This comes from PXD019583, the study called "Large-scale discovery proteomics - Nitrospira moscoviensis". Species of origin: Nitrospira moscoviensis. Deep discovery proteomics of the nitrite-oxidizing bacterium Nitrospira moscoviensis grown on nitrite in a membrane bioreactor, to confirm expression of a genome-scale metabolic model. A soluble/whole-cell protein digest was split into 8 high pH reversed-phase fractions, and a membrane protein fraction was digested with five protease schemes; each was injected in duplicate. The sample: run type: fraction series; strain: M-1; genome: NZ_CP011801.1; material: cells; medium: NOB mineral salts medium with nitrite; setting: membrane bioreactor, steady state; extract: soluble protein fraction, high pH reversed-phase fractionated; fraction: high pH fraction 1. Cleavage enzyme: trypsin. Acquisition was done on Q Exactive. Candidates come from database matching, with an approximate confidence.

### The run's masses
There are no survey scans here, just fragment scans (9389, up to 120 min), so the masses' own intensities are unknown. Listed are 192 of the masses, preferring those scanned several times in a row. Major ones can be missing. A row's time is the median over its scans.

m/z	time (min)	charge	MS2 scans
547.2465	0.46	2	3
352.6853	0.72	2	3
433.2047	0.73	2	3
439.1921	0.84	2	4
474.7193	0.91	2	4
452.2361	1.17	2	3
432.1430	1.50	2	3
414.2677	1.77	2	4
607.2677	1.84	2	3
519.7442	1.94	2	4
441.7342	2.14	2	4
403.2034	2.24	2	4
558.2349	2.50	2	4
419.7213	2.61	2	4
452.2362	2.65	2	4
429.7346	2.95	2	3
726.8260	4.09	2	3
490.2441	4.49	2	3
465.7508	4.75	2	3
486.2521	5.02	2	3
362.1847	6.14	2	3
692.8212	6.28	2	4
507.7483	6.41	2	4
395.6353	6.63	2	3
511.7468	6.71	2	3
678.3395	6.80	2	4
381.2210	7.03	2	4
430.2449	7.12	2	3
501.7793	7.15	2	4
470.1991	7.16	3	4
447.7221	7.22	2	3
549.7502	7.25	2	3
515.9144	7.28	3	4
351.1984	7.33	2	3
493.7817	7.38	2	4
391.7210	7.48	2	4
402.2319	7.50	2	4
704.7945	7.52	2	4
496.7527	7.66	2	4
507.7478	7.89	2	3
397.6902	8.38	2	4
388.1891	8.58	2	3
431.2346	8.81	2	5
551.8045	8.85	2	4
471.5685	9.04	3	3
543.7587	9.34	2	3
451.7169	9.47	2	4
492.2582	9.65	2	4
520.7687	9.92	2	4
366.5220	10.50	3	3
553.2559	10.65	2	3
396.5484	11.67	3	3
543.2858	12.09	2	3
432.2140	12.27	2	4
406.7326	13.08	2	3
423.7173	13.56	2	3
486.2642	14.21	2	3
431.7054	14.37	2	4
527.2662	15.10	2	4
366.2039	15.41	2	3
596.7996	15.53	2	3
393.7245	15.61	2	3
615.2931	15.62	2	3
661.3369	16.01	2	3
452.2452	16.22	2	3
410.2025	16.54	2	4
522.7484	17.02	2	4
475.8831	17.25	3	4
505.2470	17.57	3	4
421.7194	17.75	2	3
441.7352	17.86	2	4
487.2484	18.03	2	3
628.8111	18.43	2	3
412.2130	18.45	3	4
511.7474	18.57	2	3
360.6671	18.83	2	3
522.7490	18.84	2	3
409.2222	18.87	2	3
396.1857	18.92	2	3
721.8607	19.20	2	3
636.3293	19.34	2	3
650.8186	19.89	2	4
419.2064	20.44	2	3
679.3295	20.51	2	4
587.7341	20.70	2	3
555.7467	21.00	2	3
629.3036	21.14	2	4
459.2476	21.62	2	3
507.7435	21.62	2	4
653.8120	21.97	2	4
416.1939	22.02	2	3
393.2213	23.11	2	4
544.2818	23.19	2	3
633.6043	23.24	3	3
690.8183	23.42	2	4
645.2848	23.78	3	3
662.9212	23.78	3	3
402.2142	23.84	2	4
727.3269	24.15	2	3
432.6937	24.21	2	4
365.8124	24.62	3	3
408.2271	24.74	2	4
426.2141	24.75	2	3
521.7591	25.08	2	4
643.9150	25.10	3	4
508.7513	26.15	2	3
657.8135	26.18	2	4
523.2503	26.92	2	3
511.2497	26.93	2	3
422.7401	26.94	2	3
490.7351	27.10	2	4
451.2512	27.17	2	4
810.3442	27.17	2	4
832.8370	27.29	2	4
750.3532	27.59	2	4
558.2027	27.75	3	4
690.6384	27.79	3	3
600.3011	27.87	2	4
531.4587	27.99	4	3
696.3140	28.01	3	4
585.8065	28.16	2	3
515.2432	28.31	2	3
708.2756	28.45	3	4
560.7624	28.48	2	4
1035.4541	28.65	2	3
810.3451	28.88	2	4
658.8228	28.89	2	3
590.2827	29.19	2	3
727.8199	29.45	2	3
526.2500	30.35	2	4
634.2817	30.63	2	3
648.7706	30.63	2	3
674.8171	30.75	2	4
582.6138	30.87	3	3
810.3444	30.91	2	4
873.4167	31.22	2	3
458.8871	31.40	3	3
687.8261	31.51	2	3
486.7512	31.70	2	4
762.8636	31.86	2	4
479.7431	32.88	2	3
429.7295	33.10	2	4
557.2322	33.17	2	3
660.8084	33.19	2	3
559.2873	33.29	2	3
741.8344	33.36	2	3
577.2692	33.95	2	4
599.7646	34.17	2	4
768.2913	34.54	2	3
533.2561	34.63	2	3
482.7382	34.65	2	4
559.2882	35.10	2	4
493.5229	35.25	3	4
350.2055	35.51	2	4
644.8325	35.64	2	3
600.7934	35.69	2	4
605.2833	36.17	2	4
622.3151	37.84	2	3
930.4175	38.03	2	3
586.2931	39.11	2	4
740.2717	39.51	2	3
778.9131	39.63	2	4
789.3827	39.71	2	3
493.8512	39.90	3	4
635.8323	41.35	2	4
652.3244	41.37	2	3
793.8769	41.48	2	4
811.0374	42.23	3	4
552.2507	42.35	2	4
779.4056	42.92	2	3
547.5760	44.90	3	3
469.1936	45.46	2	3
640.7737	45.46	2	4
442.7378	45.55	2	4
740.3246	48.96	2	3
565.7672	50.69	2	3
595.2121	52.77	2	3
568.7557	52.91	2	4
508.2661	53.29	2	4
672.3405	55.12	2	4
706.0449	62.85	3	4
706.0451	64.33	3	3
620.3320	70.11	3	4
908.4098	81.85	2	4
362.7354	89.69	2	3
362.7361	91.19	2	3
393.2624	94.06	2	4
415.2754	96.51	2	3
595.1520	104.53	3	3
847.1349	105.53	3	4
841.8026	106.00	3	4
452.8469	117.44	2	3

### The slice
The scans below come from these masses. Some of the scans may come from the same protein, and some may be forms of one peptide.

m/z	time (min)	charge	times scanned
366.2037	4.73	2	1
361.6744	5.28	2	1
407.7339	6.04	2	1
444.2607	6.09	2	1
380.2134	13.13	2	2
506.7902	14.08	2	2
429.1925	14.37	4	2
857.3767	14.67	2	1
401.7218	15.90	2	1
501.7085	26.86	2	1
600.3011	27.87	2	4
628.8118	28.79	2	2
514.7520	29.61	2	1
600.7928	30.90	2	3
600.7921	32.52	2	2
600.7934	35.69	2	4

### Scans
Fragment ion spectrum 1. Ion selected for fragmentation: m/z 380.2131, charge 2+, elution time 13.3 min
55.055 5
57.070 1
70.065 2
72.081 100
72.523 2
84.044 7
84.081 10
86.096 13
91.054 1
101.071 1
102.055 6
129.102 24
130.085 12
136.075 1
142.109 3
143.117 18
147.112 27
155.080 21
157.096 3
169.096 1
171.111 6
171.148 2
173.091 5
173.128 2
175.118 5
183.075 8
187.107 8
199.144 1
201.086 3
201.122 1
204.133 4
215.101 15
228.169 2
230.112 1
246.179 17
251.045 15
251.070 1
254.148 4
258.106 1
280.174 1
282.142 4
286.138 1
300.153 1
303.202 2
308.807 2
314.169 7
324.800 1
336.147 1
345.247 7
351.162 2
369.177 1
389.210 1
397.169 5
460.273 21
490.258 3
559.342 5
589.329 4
ID: EAVDVVK [99%]
Ions assigned:
- 72.081: Imm-V
- 147.112: y1
- 129.102: y1-H2O
- 460.273: y4
- 143.117: int AV-CO
- 246.179: y2
- 215.101: int VD
- 130.085: y1-NH3
- 84.081: Imm-K-NH3
- 183.075: b2-H2O
- 187.107: int VD-CO
- 345.247: y3
- 84.044: Imm-E-H2O
- 314.169: int VDV
- 171.111: int AV
- 102.055: a1
- 397.169: b4-H2O
- 559.342: y5
- 173.091: a2
- 282.142: b3-H2O
- 201.086: b2
- 171.148: int VV-CO
- 228.169: y2-H2O
- 199.144: int VV
- 280.174: y5(2+)
- 286.138: int AVD
- 300.153: b3

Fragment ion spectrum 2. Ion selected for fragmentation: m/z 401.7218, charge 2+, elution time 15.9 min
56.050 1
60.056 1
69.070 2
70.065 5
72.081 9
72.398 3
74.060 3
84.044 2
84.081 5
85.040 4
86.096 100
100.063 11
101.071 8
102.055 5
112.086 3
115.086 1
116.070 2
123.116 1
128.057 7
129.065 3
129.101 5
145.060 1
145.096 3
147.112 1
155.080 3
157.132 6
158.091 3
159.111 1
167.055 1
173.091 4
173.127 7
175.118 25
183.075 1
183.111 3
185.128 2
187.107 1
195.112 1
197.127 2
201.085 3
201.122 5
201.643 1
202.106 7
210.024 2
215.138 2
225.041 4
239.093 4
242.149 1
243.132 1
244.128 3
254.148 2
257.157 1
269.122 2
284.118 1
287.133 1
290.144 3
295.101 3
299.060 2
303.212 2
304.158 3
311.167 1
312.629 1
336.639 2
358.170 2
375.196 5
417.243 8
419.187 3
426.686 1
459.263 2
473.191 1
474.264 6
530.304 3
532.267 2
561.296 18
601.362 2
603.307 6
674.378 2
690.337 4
ID: GAISVAER [99%]
Ions assigned:
- 86.096: Imm-L/I
- 175.118: y1
- 561.296: y5
- 72.081: Imm-V
- 101.071: a2
- 157.132: int AI-CO
- 474.264: y4
- 375.196: y3
- 102.055: Imm-E
- 173.091: int AE-CO
- 158.091: y1-NH3
- 112.086: Imm-R-NH3
- 129.065: b2
- 201.085: int AE
- 304.158: y2
- 84.044: Imm-E-H2O
- 185.128: int AI
- 674.378: y6
- 358.170: y3-NH3
- 187.107: int SV
- 287.133: y2-NH3
- 311.167: b4-H2O
- 183.075: int AE-H2O
- 159.111: int SV-CO
- 242.149: b3
Likely interfering peptide: LSAIEDR [z=2] - b2 201.122, y2 290.144, y3 419.187, y4 532.267, y5 603.307, y6 690.337

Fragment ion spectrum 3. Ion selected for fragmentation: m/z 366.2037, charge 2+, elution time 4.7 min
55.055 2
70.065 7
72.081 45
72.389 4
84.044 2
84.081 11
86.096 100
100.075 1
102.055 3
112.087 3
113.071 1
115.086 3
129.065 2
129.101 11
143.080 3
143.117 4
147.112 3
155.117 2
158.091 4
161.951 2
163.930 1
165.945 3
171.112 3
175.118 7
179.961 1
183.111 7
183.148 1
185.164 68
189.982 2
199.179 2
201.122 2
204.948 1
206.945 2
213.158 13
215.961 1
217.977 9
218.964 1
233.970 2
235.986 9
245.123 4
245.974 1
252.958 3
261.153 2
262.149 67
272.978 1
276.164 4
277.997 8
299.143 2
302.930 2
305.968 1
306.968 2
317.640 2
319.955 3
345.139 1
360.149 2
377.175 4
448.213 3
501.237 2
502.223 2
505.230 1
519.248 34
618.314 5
ID: LVAADSR [99%]
Ions assigned:
- 86.096: Imm-L/I
- 185.164: a2
- 262.149: y2
- 72.081: Imm-V
- 519.248: y5
- 213.158: b2
- 175.118: y1
- 618.314: y6
- 158.091: y1-NH3
- 245.123: y2-NH3
- 377.175: y3
- 143.117: int VA-CO
- 448.213: y4
- 115.086: int AA-CO
- 143.080: int AA
- 112.087: Imm-R-NH3
- 171.112: int VA
- 360.149: y3-NH3
- 502.223: y5-NH3
- 501.237: y5-H2O
- 345.139: int AADS

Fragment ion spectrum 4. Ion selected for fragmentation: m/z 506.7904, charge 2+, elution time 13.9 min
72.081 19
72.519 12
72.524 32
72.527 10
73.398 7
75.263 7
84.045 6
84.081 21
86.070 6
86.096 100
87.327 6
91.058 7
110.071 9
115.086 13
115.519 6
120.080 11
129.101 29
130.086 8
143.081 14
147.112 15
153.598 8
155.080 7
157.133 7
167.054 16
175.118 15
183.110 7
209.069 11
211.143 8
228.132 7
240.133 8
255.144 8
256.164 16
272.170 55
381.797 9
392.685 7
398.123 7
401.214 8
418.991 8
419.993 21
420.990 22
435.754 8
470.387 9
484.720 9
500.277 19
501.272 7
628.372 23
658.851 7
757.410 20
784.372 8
ID: AALEKVEPR [99%]
Ions assigned:
- 86.096: Imm-L/I
- 272.170: y2
- 628.372: y5
- 84.081: Imm-K-NH3
- 757.410: y6
- 72.081: Imm-V
- 500.277: y4
- 256.164: b3
- 175.118: y1
- 143.081: b2
- 115.086: a2
- 435.754: y7(2+)
- 255.144: y2-NH3
- 401.214: y3
- 84.045: Imm-E-H2O

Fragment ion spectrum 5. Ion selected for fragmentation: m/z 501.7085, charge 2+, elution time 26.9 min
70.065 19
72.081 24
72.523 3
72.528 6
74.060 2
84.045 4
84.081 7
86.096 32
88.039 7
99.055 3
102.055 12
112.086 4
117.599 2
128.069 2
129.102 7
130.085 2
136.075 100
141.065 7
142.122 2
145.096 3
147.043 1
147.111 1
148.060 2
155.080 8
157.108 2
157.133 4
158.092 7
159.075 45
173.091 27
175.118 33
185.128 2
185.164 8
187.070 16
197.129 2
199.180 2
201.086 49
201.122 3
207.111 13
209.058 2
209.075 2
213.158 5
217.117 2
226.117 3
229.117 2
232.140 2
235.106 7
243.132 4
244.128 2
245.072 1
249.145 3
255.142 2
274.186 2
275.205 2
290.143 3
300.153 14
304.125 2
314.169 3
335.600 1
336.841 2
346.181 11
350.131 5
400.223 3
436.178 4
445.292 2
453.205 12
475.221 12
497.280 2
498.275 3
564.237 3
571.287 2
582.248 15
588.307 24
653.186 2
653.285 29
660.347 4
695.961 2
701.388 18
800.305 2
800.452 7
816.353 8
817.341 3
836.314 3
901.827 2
ID: DAYAEYDR [99%]
Ions assigned:
- 136.075: Imm-Y
- 159.075: a2
- 175.118: y1
- 653.285: y5
- 187.070: b2
- 582.248: y4
- 207.111: int AY-CO
- 102.055: Imm-E
- 453.205: y3
- 816.353: y6
- 88.039: a1
- 158.092: y1-NH3
- 235.106: int AY
- 350.131: b3
- 436.178: y3-NH3
- 84.045: Imm-E-H2O
- 112.086: Imm-R-NH3
- 290.143: y2
- 564.237: y4-H2O
- 157.108: y1-H2O
Likely interfering peptide: AEVLLENGR [z=2] - b2 201.086, y2 232.140, b3 300.153, y3 346.181, y4 475.221, y5 588.307, y6 701.388, y7 800.452

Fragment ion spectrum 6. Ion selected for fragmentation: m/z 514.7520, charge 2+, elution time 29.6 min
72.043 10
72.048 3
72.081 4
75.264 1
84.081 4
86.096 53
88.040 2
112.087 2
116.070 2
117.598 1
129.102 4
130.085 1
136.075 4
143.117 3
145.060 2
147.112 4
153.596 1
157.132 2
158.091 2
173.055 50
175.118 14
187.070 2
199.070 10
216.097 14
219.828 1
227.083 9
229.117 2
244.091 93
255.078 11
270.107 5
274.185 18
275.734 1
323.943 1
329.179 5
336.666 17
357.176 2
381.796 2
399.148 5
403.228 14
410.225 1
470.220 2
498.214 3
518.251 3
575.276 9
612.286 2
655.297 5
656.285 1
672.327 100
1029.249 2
ID: DGAIPGDEVR [99%]
Ions assigned:
- 672.327: y6
- 244.091: b3
- 86.096: Imm-L/I
- 173.055: b2
- 274.185: y2
- 336.666: y6(2+)
- 175.118: y1
- 403.228: y3
- 216.097: a3
- 575.276: y5
- 399.148: int PGDE
- 329.179: a4
- 655.297: y6-NH3
- 270.107: int PGD
- 72.081: Imm-V
- 498.214: int PGDEV
- 518.251: y4
- 158.091: y1-NH3
- 88.040: a1
- 112.087: Imm-R-NH3
- 357.176: b4
- 145.060: a2
- 229.117: int EV

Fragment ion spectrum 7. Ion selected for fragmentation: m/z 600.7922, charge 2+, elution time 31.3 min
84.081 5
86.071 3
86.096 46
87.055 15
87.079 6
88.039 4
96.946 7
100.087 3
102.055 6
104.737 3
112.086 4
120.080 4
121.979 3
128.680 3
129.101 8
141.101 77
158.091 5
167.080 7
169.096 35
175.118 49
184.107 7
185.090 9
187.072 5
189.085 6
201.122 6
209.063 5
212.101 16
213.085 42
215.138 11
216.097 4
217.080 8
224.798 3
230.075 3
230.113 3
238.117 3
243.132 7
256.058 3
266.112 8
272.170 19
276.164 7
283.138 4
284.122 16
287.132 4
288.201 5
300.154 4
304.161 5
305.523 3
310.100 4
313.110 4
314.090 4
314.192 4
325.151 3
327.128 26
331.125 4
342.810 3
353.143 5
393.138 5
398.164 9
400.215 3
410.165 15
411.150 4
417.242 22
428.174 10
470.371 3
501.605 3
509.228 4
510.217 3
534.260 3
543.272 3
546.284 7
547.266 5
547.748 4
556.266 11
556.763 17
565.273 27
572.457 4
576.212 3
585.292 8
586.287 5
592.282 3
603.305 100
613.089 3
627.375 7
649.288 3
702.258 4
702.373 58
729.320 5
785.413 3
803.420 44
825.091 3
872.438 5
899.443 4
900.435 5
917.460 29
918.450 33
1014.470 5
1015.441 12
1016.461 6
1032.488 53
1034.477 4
ID: APN[Deamidated]NTVGELER [90%]; or APNN[Deamidated]TVGELER [10%]
The peaks do not settle the modification site.
Ions assigned for the leading candidate:
- 603.305: y5
- 141.101: a2
- 702.373: y6
- 1032.488: y9
- 175.118: y1
- 86.096: Imm-L/I
- 803.420: y7
- 213.085: int PN[Deamidated]
- 169.096: b2
- 917.460: y8
- 565.273: y10(2+)
- 327.128: int PN[Deamidated]N
- 417.242: y3
- 556.763: y10-NH3(2+)
- 284.122: b3
- 87.055: Imm-N
- 556.266: y10-H2O(2+)
- 215.138: int EL-CO
- 428.174: int PN[Deamidated]NT
- 398.164: b4
- 185.090: int PN[Deamidated]-CO
- 266.112: b3-H2O
- 585.292: y5-H2O
- 243.132: int EL
- 546.284: y4
- 102.055: Imm-E
- 201.122: int TV
- 900.435: y8-NH3
- 304.161: y2
- 158.091: y1-NH3
- 1014.470: y9-H2O
- 112.086: Imm-R-NH3
- 300.154: int GEL
- 216.097: int NT
- 899.443: y8-H2O
- 287.132: y2-NH3
- 331.125: int N[Deamidated]NT
- 313.110: int N[Deamidated]NT-H2O
- 592.282: parent-NH3(2+)
- 785.413: y7-H2O
- 230.075: int N[Deamidated]N
- 400.215: y3-NH3

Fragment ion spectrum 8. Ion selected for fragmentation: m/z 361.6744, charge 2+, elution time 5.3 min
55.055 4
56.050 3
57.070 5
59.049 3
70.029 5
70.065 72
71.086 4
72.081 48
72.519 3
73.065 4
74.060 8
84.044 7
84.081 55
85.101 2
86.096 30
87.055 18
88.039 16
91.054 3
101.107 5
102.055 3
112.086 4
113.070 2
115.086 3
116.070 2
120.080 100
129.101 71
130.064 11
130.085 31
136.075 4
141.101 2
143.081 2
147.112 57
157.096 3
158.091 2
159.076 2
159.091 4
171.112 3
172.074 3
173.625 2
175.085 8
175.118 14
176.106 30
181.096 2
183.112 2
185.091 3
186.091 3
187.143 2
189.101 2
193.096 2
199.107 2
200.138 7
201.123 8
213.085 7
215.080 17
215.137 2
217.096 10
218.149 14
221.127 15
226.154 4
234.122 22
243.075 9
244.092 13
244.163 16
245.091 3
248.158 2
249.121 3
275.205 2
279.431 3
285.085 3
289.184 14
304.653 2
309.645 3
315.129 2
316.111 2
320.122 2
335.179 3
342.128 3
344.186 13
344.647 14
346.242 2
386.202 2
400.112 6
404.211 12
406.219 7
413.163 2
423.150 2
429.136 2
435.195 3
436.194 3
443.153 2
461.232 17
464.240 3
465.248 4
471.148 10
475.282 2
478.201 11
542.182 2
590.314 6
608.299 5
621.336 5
ID: NFGDAAK [99%]
Ions assigned:
- 120.080: Imm-F
- 129.101: y1-H2O
- 147.112: y1
- 84.081: Imm-K-NH3
- 130.085: y1-NH3
- 234.122: a2
- 87.055: a1
- 461.232: y5
- 88.039: Imm-D
- 218.149: y2
- 289.184: y3
- 244.092: int GDA
- 404.211: y4
- 201.123: y2-NH3
- 200.138: y2-H2O
- 101.107: Imm-K
- 608.299: y6
- 245.091: b2-NH3
- 386.202: y4-H2O
- 304.653: y6(2+)
- 315.129: int GDAA
- 320.122: int FGD

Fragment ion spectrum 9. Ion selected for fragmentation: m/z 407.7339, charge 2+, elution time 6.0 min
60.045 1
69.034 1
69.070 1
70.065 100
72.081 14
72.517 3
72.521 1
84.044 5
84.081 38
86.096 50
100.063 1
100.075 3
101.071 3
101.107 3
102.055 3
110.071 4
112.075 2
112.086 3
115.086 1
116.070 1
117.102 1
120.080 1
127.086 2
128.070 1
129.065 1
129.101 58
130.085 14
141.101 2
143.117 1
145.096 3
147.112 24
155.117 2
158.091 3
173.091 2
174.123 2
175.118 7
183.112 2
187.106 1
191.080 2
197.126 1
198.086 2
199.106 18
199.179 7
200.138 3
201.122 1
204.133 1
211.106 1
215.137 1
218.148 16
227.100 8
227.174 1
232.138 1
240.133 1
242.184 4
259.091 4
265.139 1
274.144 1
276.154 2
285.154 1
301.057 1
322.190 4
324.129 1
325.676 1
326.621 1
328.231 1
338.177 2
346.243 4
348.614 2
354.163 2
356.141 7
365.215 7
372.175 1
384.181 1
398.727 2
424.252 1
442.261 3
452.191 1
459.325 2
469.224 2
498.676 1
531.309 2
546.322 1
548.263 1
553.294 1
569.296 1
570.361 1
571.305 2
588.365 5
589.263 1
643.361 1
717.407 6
ID: PEELKAK [99%]
Ions assigned:
- 70.065: Imm-P
- 129.101: y1-H2O
- 86.096: Imm-L/I
- 84.081: Imm-K-NH3
- 147.112: y1
- 199.106: a2
- 218.148: y2
- 130.085: y1-NH3
- 227.100: b2
- 356.141: b3
- 717.407: y6
- 588.365: y5
- 84.044: Imm-E-H2O
- 346.243: y3
- 259.091: int EE
- 242.184: int LK
- 200.138: y2-H2O
- 442.261: int ELKA
- 101.107: Imm-K
- 102.055: Imm-E
- 398.727: parent-H2O(2+)
- 459.325: y4
- 354.163: int EEL-H2O
- 469.224: b4
- 201.122: y2-NH3
- 570.361: y5-H2O
- 372.175: int EEL
- 325.676: b6-H2O(2+)
- 328.231: y3-H2O

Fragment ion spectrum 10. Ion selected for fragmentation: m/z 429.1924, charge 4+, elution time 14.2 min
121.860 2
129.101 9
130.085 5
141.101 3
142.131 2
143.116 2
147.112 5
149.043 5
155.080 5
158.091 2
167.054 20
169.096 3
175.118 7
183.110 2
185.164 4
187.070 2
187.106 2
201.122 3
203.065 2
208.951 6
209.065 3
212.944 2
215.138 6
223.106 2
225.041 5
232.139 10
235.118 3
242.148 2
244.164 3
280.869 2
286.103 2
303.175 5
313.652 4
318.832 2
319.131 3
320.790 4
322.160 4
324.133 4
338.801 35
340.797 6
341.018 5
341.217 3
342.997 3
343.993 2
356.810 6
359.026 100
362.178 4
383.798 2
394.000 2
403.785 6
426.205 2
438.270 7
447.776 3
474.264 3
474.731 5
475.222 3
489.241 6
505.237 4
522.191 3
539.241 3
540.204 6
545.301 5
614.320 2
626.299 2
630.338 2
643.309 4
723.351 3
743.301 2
ID: TDHADPEPGAPHAADGR [90%]
Ions assigned:
- 232.139: y2
- 175.118: y1
- 540.204: b5
- 489.241: y5
- 474.731: y10(2+)
- 362.178: y7(2+)
- 313.652: y6(2+)
- 319.131: b6(2+)
- 723.351: y7
- 522.191: b5-H2O
- 426.205: y9(2+)
- 158.091: y1-NH3
- 626.299: y6

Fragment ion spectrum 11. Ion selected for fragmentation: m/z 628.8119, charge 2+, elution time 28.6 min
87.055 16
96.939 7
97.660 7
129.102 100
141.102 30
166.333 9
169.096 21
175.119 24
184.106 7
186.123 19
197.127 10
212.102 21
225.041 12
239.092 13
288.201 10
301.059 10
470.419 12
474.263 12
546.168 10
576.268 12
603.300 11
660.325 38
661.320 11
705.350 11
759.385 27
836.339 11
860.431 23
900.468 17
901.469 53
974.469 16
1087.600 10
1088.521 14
Compared with scan 7, this peptide measures about 56.04 Da heavier. Recurring here: that scan's b2 and y1. Moved by the same mass: that scan's y9 to 1088.521.
ID: APNNTVGELE[Carbamidomethyl]R [70%]; or other [30%]
Ions assigned:
- 660.325: y5
- 141.102: a2
- 759.385: y6
- 175.119: y1
- 860.431: y7
- 169.096: b2
- 974.469: y8
- 87.055: Imm-N
- 1088.521: y9
- 474.263: y3
- 603.300: y4

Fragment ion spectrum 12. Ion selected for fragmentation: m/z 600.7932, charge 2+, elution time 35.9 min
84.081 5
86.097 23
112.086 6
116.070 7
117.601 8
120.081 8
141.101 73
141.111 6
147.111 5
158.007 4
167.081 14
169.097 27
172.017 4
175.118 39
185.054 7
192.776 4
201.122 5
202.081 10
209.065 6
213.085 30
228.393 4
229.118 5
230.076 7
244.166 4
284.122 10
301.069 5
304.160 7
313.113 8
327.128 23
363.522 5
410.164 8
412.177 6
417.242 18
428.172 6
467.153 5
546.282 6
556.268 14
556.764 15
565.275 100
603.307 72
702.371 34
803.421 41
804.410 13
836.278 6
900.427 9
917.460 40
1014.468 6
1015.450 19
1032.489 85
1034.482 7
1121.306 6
Same precursor as scan 7, but 5 min later. Shared peaks include that scan's y3, y4, y5, y6, y7, y8, y9 and y10(2+).
ID: APN[Deamidated]NTVGELER [99%]
Ions assigned:
- 565.275: y10(2+)
- 1032.489: y9
- 141.101: a2
- 603.307: y5
- 803.421: y7
- 917.460: y8
- 175.118: y1
- 702.371: y6
- 213.085: int PN[Deamidated]
- 169.097: b2
- 86.097: Imm-L/I
- 327.128: int PN[Deamidated]N
- 1015.450: y9-NH3
- 417.242: y3
- 556.764: y10-NH3(2+)
- 556.268: y10-H2O(2+)
- 202.081: int N[Deamidated]N-CO
- 284.122: b3
- 900.427: y8-NH3
- 304.160: y2
- 230.076: int N[Deamidated]N
- 1014.468: y9-H2O
- 546.282: y4
- 112.086: Imm-R-NH3
- 428.172: int PN[Deamidated]NT
- 201.122: int TV

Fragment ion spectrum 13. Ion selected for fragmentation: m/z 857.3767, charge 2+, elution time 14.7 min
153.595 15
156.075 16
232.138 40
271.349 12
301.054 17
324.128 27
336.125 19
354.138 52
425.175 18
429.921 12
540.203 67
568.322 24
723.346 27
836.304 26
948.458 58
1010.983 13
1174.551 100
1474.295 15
The same neutral mass as scan 10, in a different charge state. Shared peaks include that scan's b5, y2 and y7.
ID: TDHADPEPGAPHAADGR [90%]
Ions assigned:
- 1174.551: y12
- 540.203: b5
- 948.458: y10
- 354.138: b3
- 232.138: y2
- 324.128: int DHA
- 723.346: y7
- 336.125: b3-H2O
- 425.175: b4

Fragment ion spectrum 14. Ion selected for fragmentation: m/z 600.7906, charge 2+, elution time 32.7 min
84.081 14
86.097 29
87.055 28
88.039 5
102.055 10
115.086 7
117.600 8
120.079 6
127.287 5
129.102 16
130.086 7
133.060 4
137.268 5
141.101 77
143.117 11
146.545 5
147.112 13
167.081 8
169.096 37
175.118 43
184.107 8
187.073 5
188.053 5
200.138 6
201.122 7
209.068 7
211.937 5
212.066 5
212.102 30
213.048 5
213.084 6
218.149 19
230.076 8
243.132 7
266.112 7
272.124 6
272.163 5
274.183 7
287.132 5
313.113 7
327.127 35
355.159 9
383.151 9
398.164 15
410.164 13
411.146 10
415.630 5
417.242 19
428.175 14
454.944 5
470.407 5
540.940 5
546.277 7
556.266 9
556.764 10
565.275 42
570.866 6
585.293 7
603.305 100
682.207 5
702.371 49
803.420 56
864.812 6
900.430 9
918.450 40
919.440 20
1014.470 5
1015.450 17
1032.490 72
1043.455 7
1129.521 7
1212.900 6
Same precursor as scan 7. A modification may sit on another residue here, which would move the fragments between the two sites. Shared peaks include that scan's y1, y3, y4, y5, y6, y7, y9 and y10(2+).
ID: APNN[Deamidated]TVGELER [98%]
Ions assigned:
- 603.305: y5
- 141.101: a2
- 1032.490: y9
- 803.420: y7
- 702.371: y6
- 175.118: y1
- 565.275: y10(2+)
- 918.450: y8
- 169.096: b2
- 327.127: int PNN[Deamidated]
- 212.102: int PN
- 86.097: Imm-L/I
- 87.055: Imm-N
- 417.242: y3
- 1015.450: y9-NH3
- 398.164: b4
- 428.175: int PNN[Deamidated]T
- 102.055: Imm-E
- 556.764: y10-NH3(2+)
- 900.430: y8-H2O
- 556.266: y10-H2O(2+)
- 230.076: int NN[Deamidated]
- 184.107: int PN-CO
- 266.112: b3-NH3
- 201.122: int TV
- 585.293: y5-H2O
- 243.132: int EL
- 546.277: y4
- 1014.470: y9-H2O
- 287.132: y2-NH3

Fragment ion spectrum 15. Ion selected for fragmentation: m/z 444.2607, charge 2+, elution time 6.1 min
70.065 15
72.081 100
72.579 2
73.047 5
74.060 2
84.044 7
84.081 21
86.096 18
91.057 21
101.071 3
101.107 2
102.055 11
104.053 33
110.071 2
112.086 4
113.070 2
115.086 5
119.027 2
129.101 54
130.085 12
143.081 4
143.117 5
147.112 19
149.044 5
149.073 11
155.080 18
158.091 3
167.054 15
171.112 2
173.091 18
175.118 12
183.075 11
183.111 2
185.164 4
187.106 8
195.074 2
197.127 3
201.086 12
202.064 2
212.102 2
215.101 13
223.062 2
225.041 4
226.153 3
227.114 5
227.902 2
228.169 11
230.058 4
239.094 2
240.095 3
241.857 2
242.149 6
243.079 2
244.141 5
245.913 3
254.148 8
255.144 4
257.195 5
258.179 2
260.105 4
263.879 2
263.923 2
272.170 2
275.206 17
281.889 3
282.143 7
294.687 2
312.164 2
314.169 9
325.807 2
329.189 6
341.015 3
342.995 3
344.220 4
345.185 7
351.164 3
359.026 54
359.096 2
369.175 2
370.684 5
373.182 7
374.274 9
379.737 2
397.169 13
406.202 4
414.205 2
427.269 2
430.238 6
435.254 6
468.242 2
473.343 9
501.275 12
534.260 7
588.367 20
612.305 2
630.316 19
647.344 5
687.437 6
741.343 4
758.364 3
Against scan 1, the neutral mass is about 128.10 Da heavier. Shared peaks include scan 1's b2 and y1. Moved by the same mass, divided by the ion's charge: that scan's y2 to 374.274 (y3 here), y3 to 473.343 (y4 here), y4 to 588.367 (y5 here), y5 to 687.437 (y6 here), y5(2+) to 344.220 (y6(2+) here).
ID: EAVDVVKK [99%]
Ions assigned:
- 72.081: Imm-V
- 129.101: y1-H2O
- 84.081: Imm-K-NH3
- 588.367: y5
- 147.112: y1
- 173.091: a2
- 275.206: y2
- 397.169: b4-H2O
- 130.085: y1-NH3
- 201.086: b2
- 102.055: a1
- 183.075: b2-H2O
- 374.274: y3
- 473.343: y4
- 314.169: int VDV
- 84.044: Imm-E-H2O
- 282.143: b3-H2O
- 435.254: parent-H2O(2+)
- 687.437: y6
- 257.195: y2-H2O
- 344.220: y6(2+)
- 294.687: y5(2+)
- 101.107: Imm-K
- 379.737: y7(2+)
- 258.179: y2-NH3
Likely interfering peptide: MQEATGPR [z=2] - y1 175.118, b2 260.105, y2 272.170, y3 329.189, y4 430.238, y5 501.275, y6 630.316

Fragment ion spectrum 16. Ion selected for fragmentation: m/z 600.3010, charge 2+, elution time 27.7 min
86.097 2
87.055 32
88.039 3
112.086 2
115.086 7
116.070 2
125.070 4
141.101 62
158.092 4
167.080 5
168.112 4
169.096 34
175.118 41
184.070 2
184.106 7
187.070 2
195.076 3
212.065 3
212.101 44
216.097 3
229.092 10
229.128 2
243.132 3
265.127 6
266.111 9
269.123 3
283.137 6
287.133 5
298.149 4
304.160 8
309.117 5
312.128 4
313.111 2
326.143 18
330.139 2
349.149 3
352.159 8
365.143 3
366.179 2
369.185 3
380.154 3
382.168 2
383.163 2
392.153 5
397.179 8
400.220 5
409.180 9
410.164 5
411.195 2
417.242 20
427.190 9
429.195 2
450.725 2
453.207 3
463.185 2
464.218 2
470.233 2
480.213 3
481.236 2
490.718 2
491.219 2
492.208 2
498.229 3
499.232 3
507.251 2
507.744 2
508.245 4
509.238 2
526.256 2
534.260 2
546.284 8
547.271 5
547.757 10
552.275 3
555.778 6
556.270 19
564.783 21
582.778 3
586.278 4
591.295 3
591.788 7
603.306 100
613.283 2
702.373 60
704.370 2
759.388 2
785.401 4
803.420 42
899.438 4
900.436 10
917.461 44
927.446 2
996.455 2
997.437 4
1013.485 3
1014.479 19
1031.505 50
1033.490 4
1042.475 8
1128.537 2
Against scan 14, the neutral mass is about 0.98 Da lighter. Shared peaks include that scan's b2, y1, y3, y4, y5, y6 and y7. Moved by the same mass, divided by the ion's charge: scan 14's b4 to 397.179, y8 to 917.461, y9 to 1031.505, y10(2+) to 564.783.
ID: APNNTVGELER [99%]
Ions assigned:
- 603.306: y5
- 141.101: a2
- 702.373: y6
- 1031.505: y9
- 212.101: int PN
- 917.461: y8
- 803.420: y7
- 175.118: y1
- 169.096: b2
- 87.055: Imm-N
- 564.783: y10(2+)
- 417.242: y3
- 556.270: y10-NH3(2+)
- 1014.479: y9-NH3
- 326.143: int PNN
- 900.436: y8-NH3
- 229.092: int NN
- 266.111: b3-NH3
- 427.190: int PNNT
- 546.284: y4
- 397.179: b4
- 304.160: y2
- 184.106: int PN-CO
- 591.788: parent-NH3(2+)
- 283.137: b3
- 555.778: y10-H2O(2+)
- 265.127: b3-H2O
- 400.220: y3-NH3
- 287.133: y2-NH3
- 312.128: int NNT-H2O
- 158.092: y1-NH3
- 586.278: y5-NH3
- 216.097: int NT
- 591.295: parent-H2O(2+)
- 498.229: b5
- 1013.485: y9-H2O
- 243.132: int EL
- 380.154: b4-NH3
- 480.213: b5-H2O
- 369.185: a4
- 470.233: a5
- 450.725: y8-NH3(2+)
- 429.195: int GELE
- 86.097: Imm-L/I
- 330.139: int NNT
- 187.070: int GE
- 526.256: int PNNTV
- 112.086: Imm-R-NH3
- 507.251: y9-H2O(2+)
- 507.744: y9-NH3(2+)

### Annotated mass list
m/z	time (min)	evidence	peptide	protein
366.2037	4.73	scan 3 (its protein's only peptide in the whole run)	LVAADSR	rpsP (rests on one peptide)
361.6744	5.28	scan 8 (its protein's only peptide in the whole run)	NFGDAAK	Uncharacterized protein (A0A0K2G9G2) (rests on one peptide)
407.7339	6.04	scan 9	PEELKAK	Putative Quinol-cytochrome c reductase, cytochrome b subunit (A0A0K2G872)
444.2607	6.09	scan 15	EAVDVVKK	rplA
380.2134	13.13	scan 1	EAVDVVK	rplA
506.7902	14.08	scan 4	AALEKVEPR	rplA
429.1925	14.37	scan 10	TDHADPEPGAPHAADGR	Putative octaheme cytochrome c (A0A0K2GA08)
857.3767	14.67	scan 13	TDHADPEPGAPHAADGR	Putative octaheme cytochrome c (A0A0K2GA08)
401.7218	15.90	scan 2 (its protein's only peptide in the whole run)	GAISVAER	glyQ (rests on one peptide)
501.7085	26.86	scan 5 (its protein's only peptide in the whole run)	DAYAEYDR	TFIIS N-terminal domain-containing protein (A0A0K2GAD6) (rests on one peptide)
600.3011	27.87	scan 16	APNNTVGELER	rpsF
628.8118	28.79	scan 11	APNNTVGELE[Carbamidomethyl]R (uncertain)	rpsF, if the peptide is right
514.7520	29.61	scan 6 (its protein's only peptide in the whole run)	DGAIPGDEVR	DUF5666 domain-containing protein (A0A0K2GFP2) (rests on one peptide)
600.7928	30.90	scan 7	APN[Deamidated]NTVGELER (site uncertain)	rpsF
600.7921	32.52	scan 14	APNN[Deamidated]TVGELER	rpsF
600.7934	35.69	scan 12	APN[Deamidated]NTVGELER	rpsF

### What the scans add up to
- Scans 1, 4 and 15: 3 peptides of Large ribosomal subunit protein uL1 (rplA, A0A0K2G9K8). These scans cover residues 7-15 and 21-28 of its 230 residues.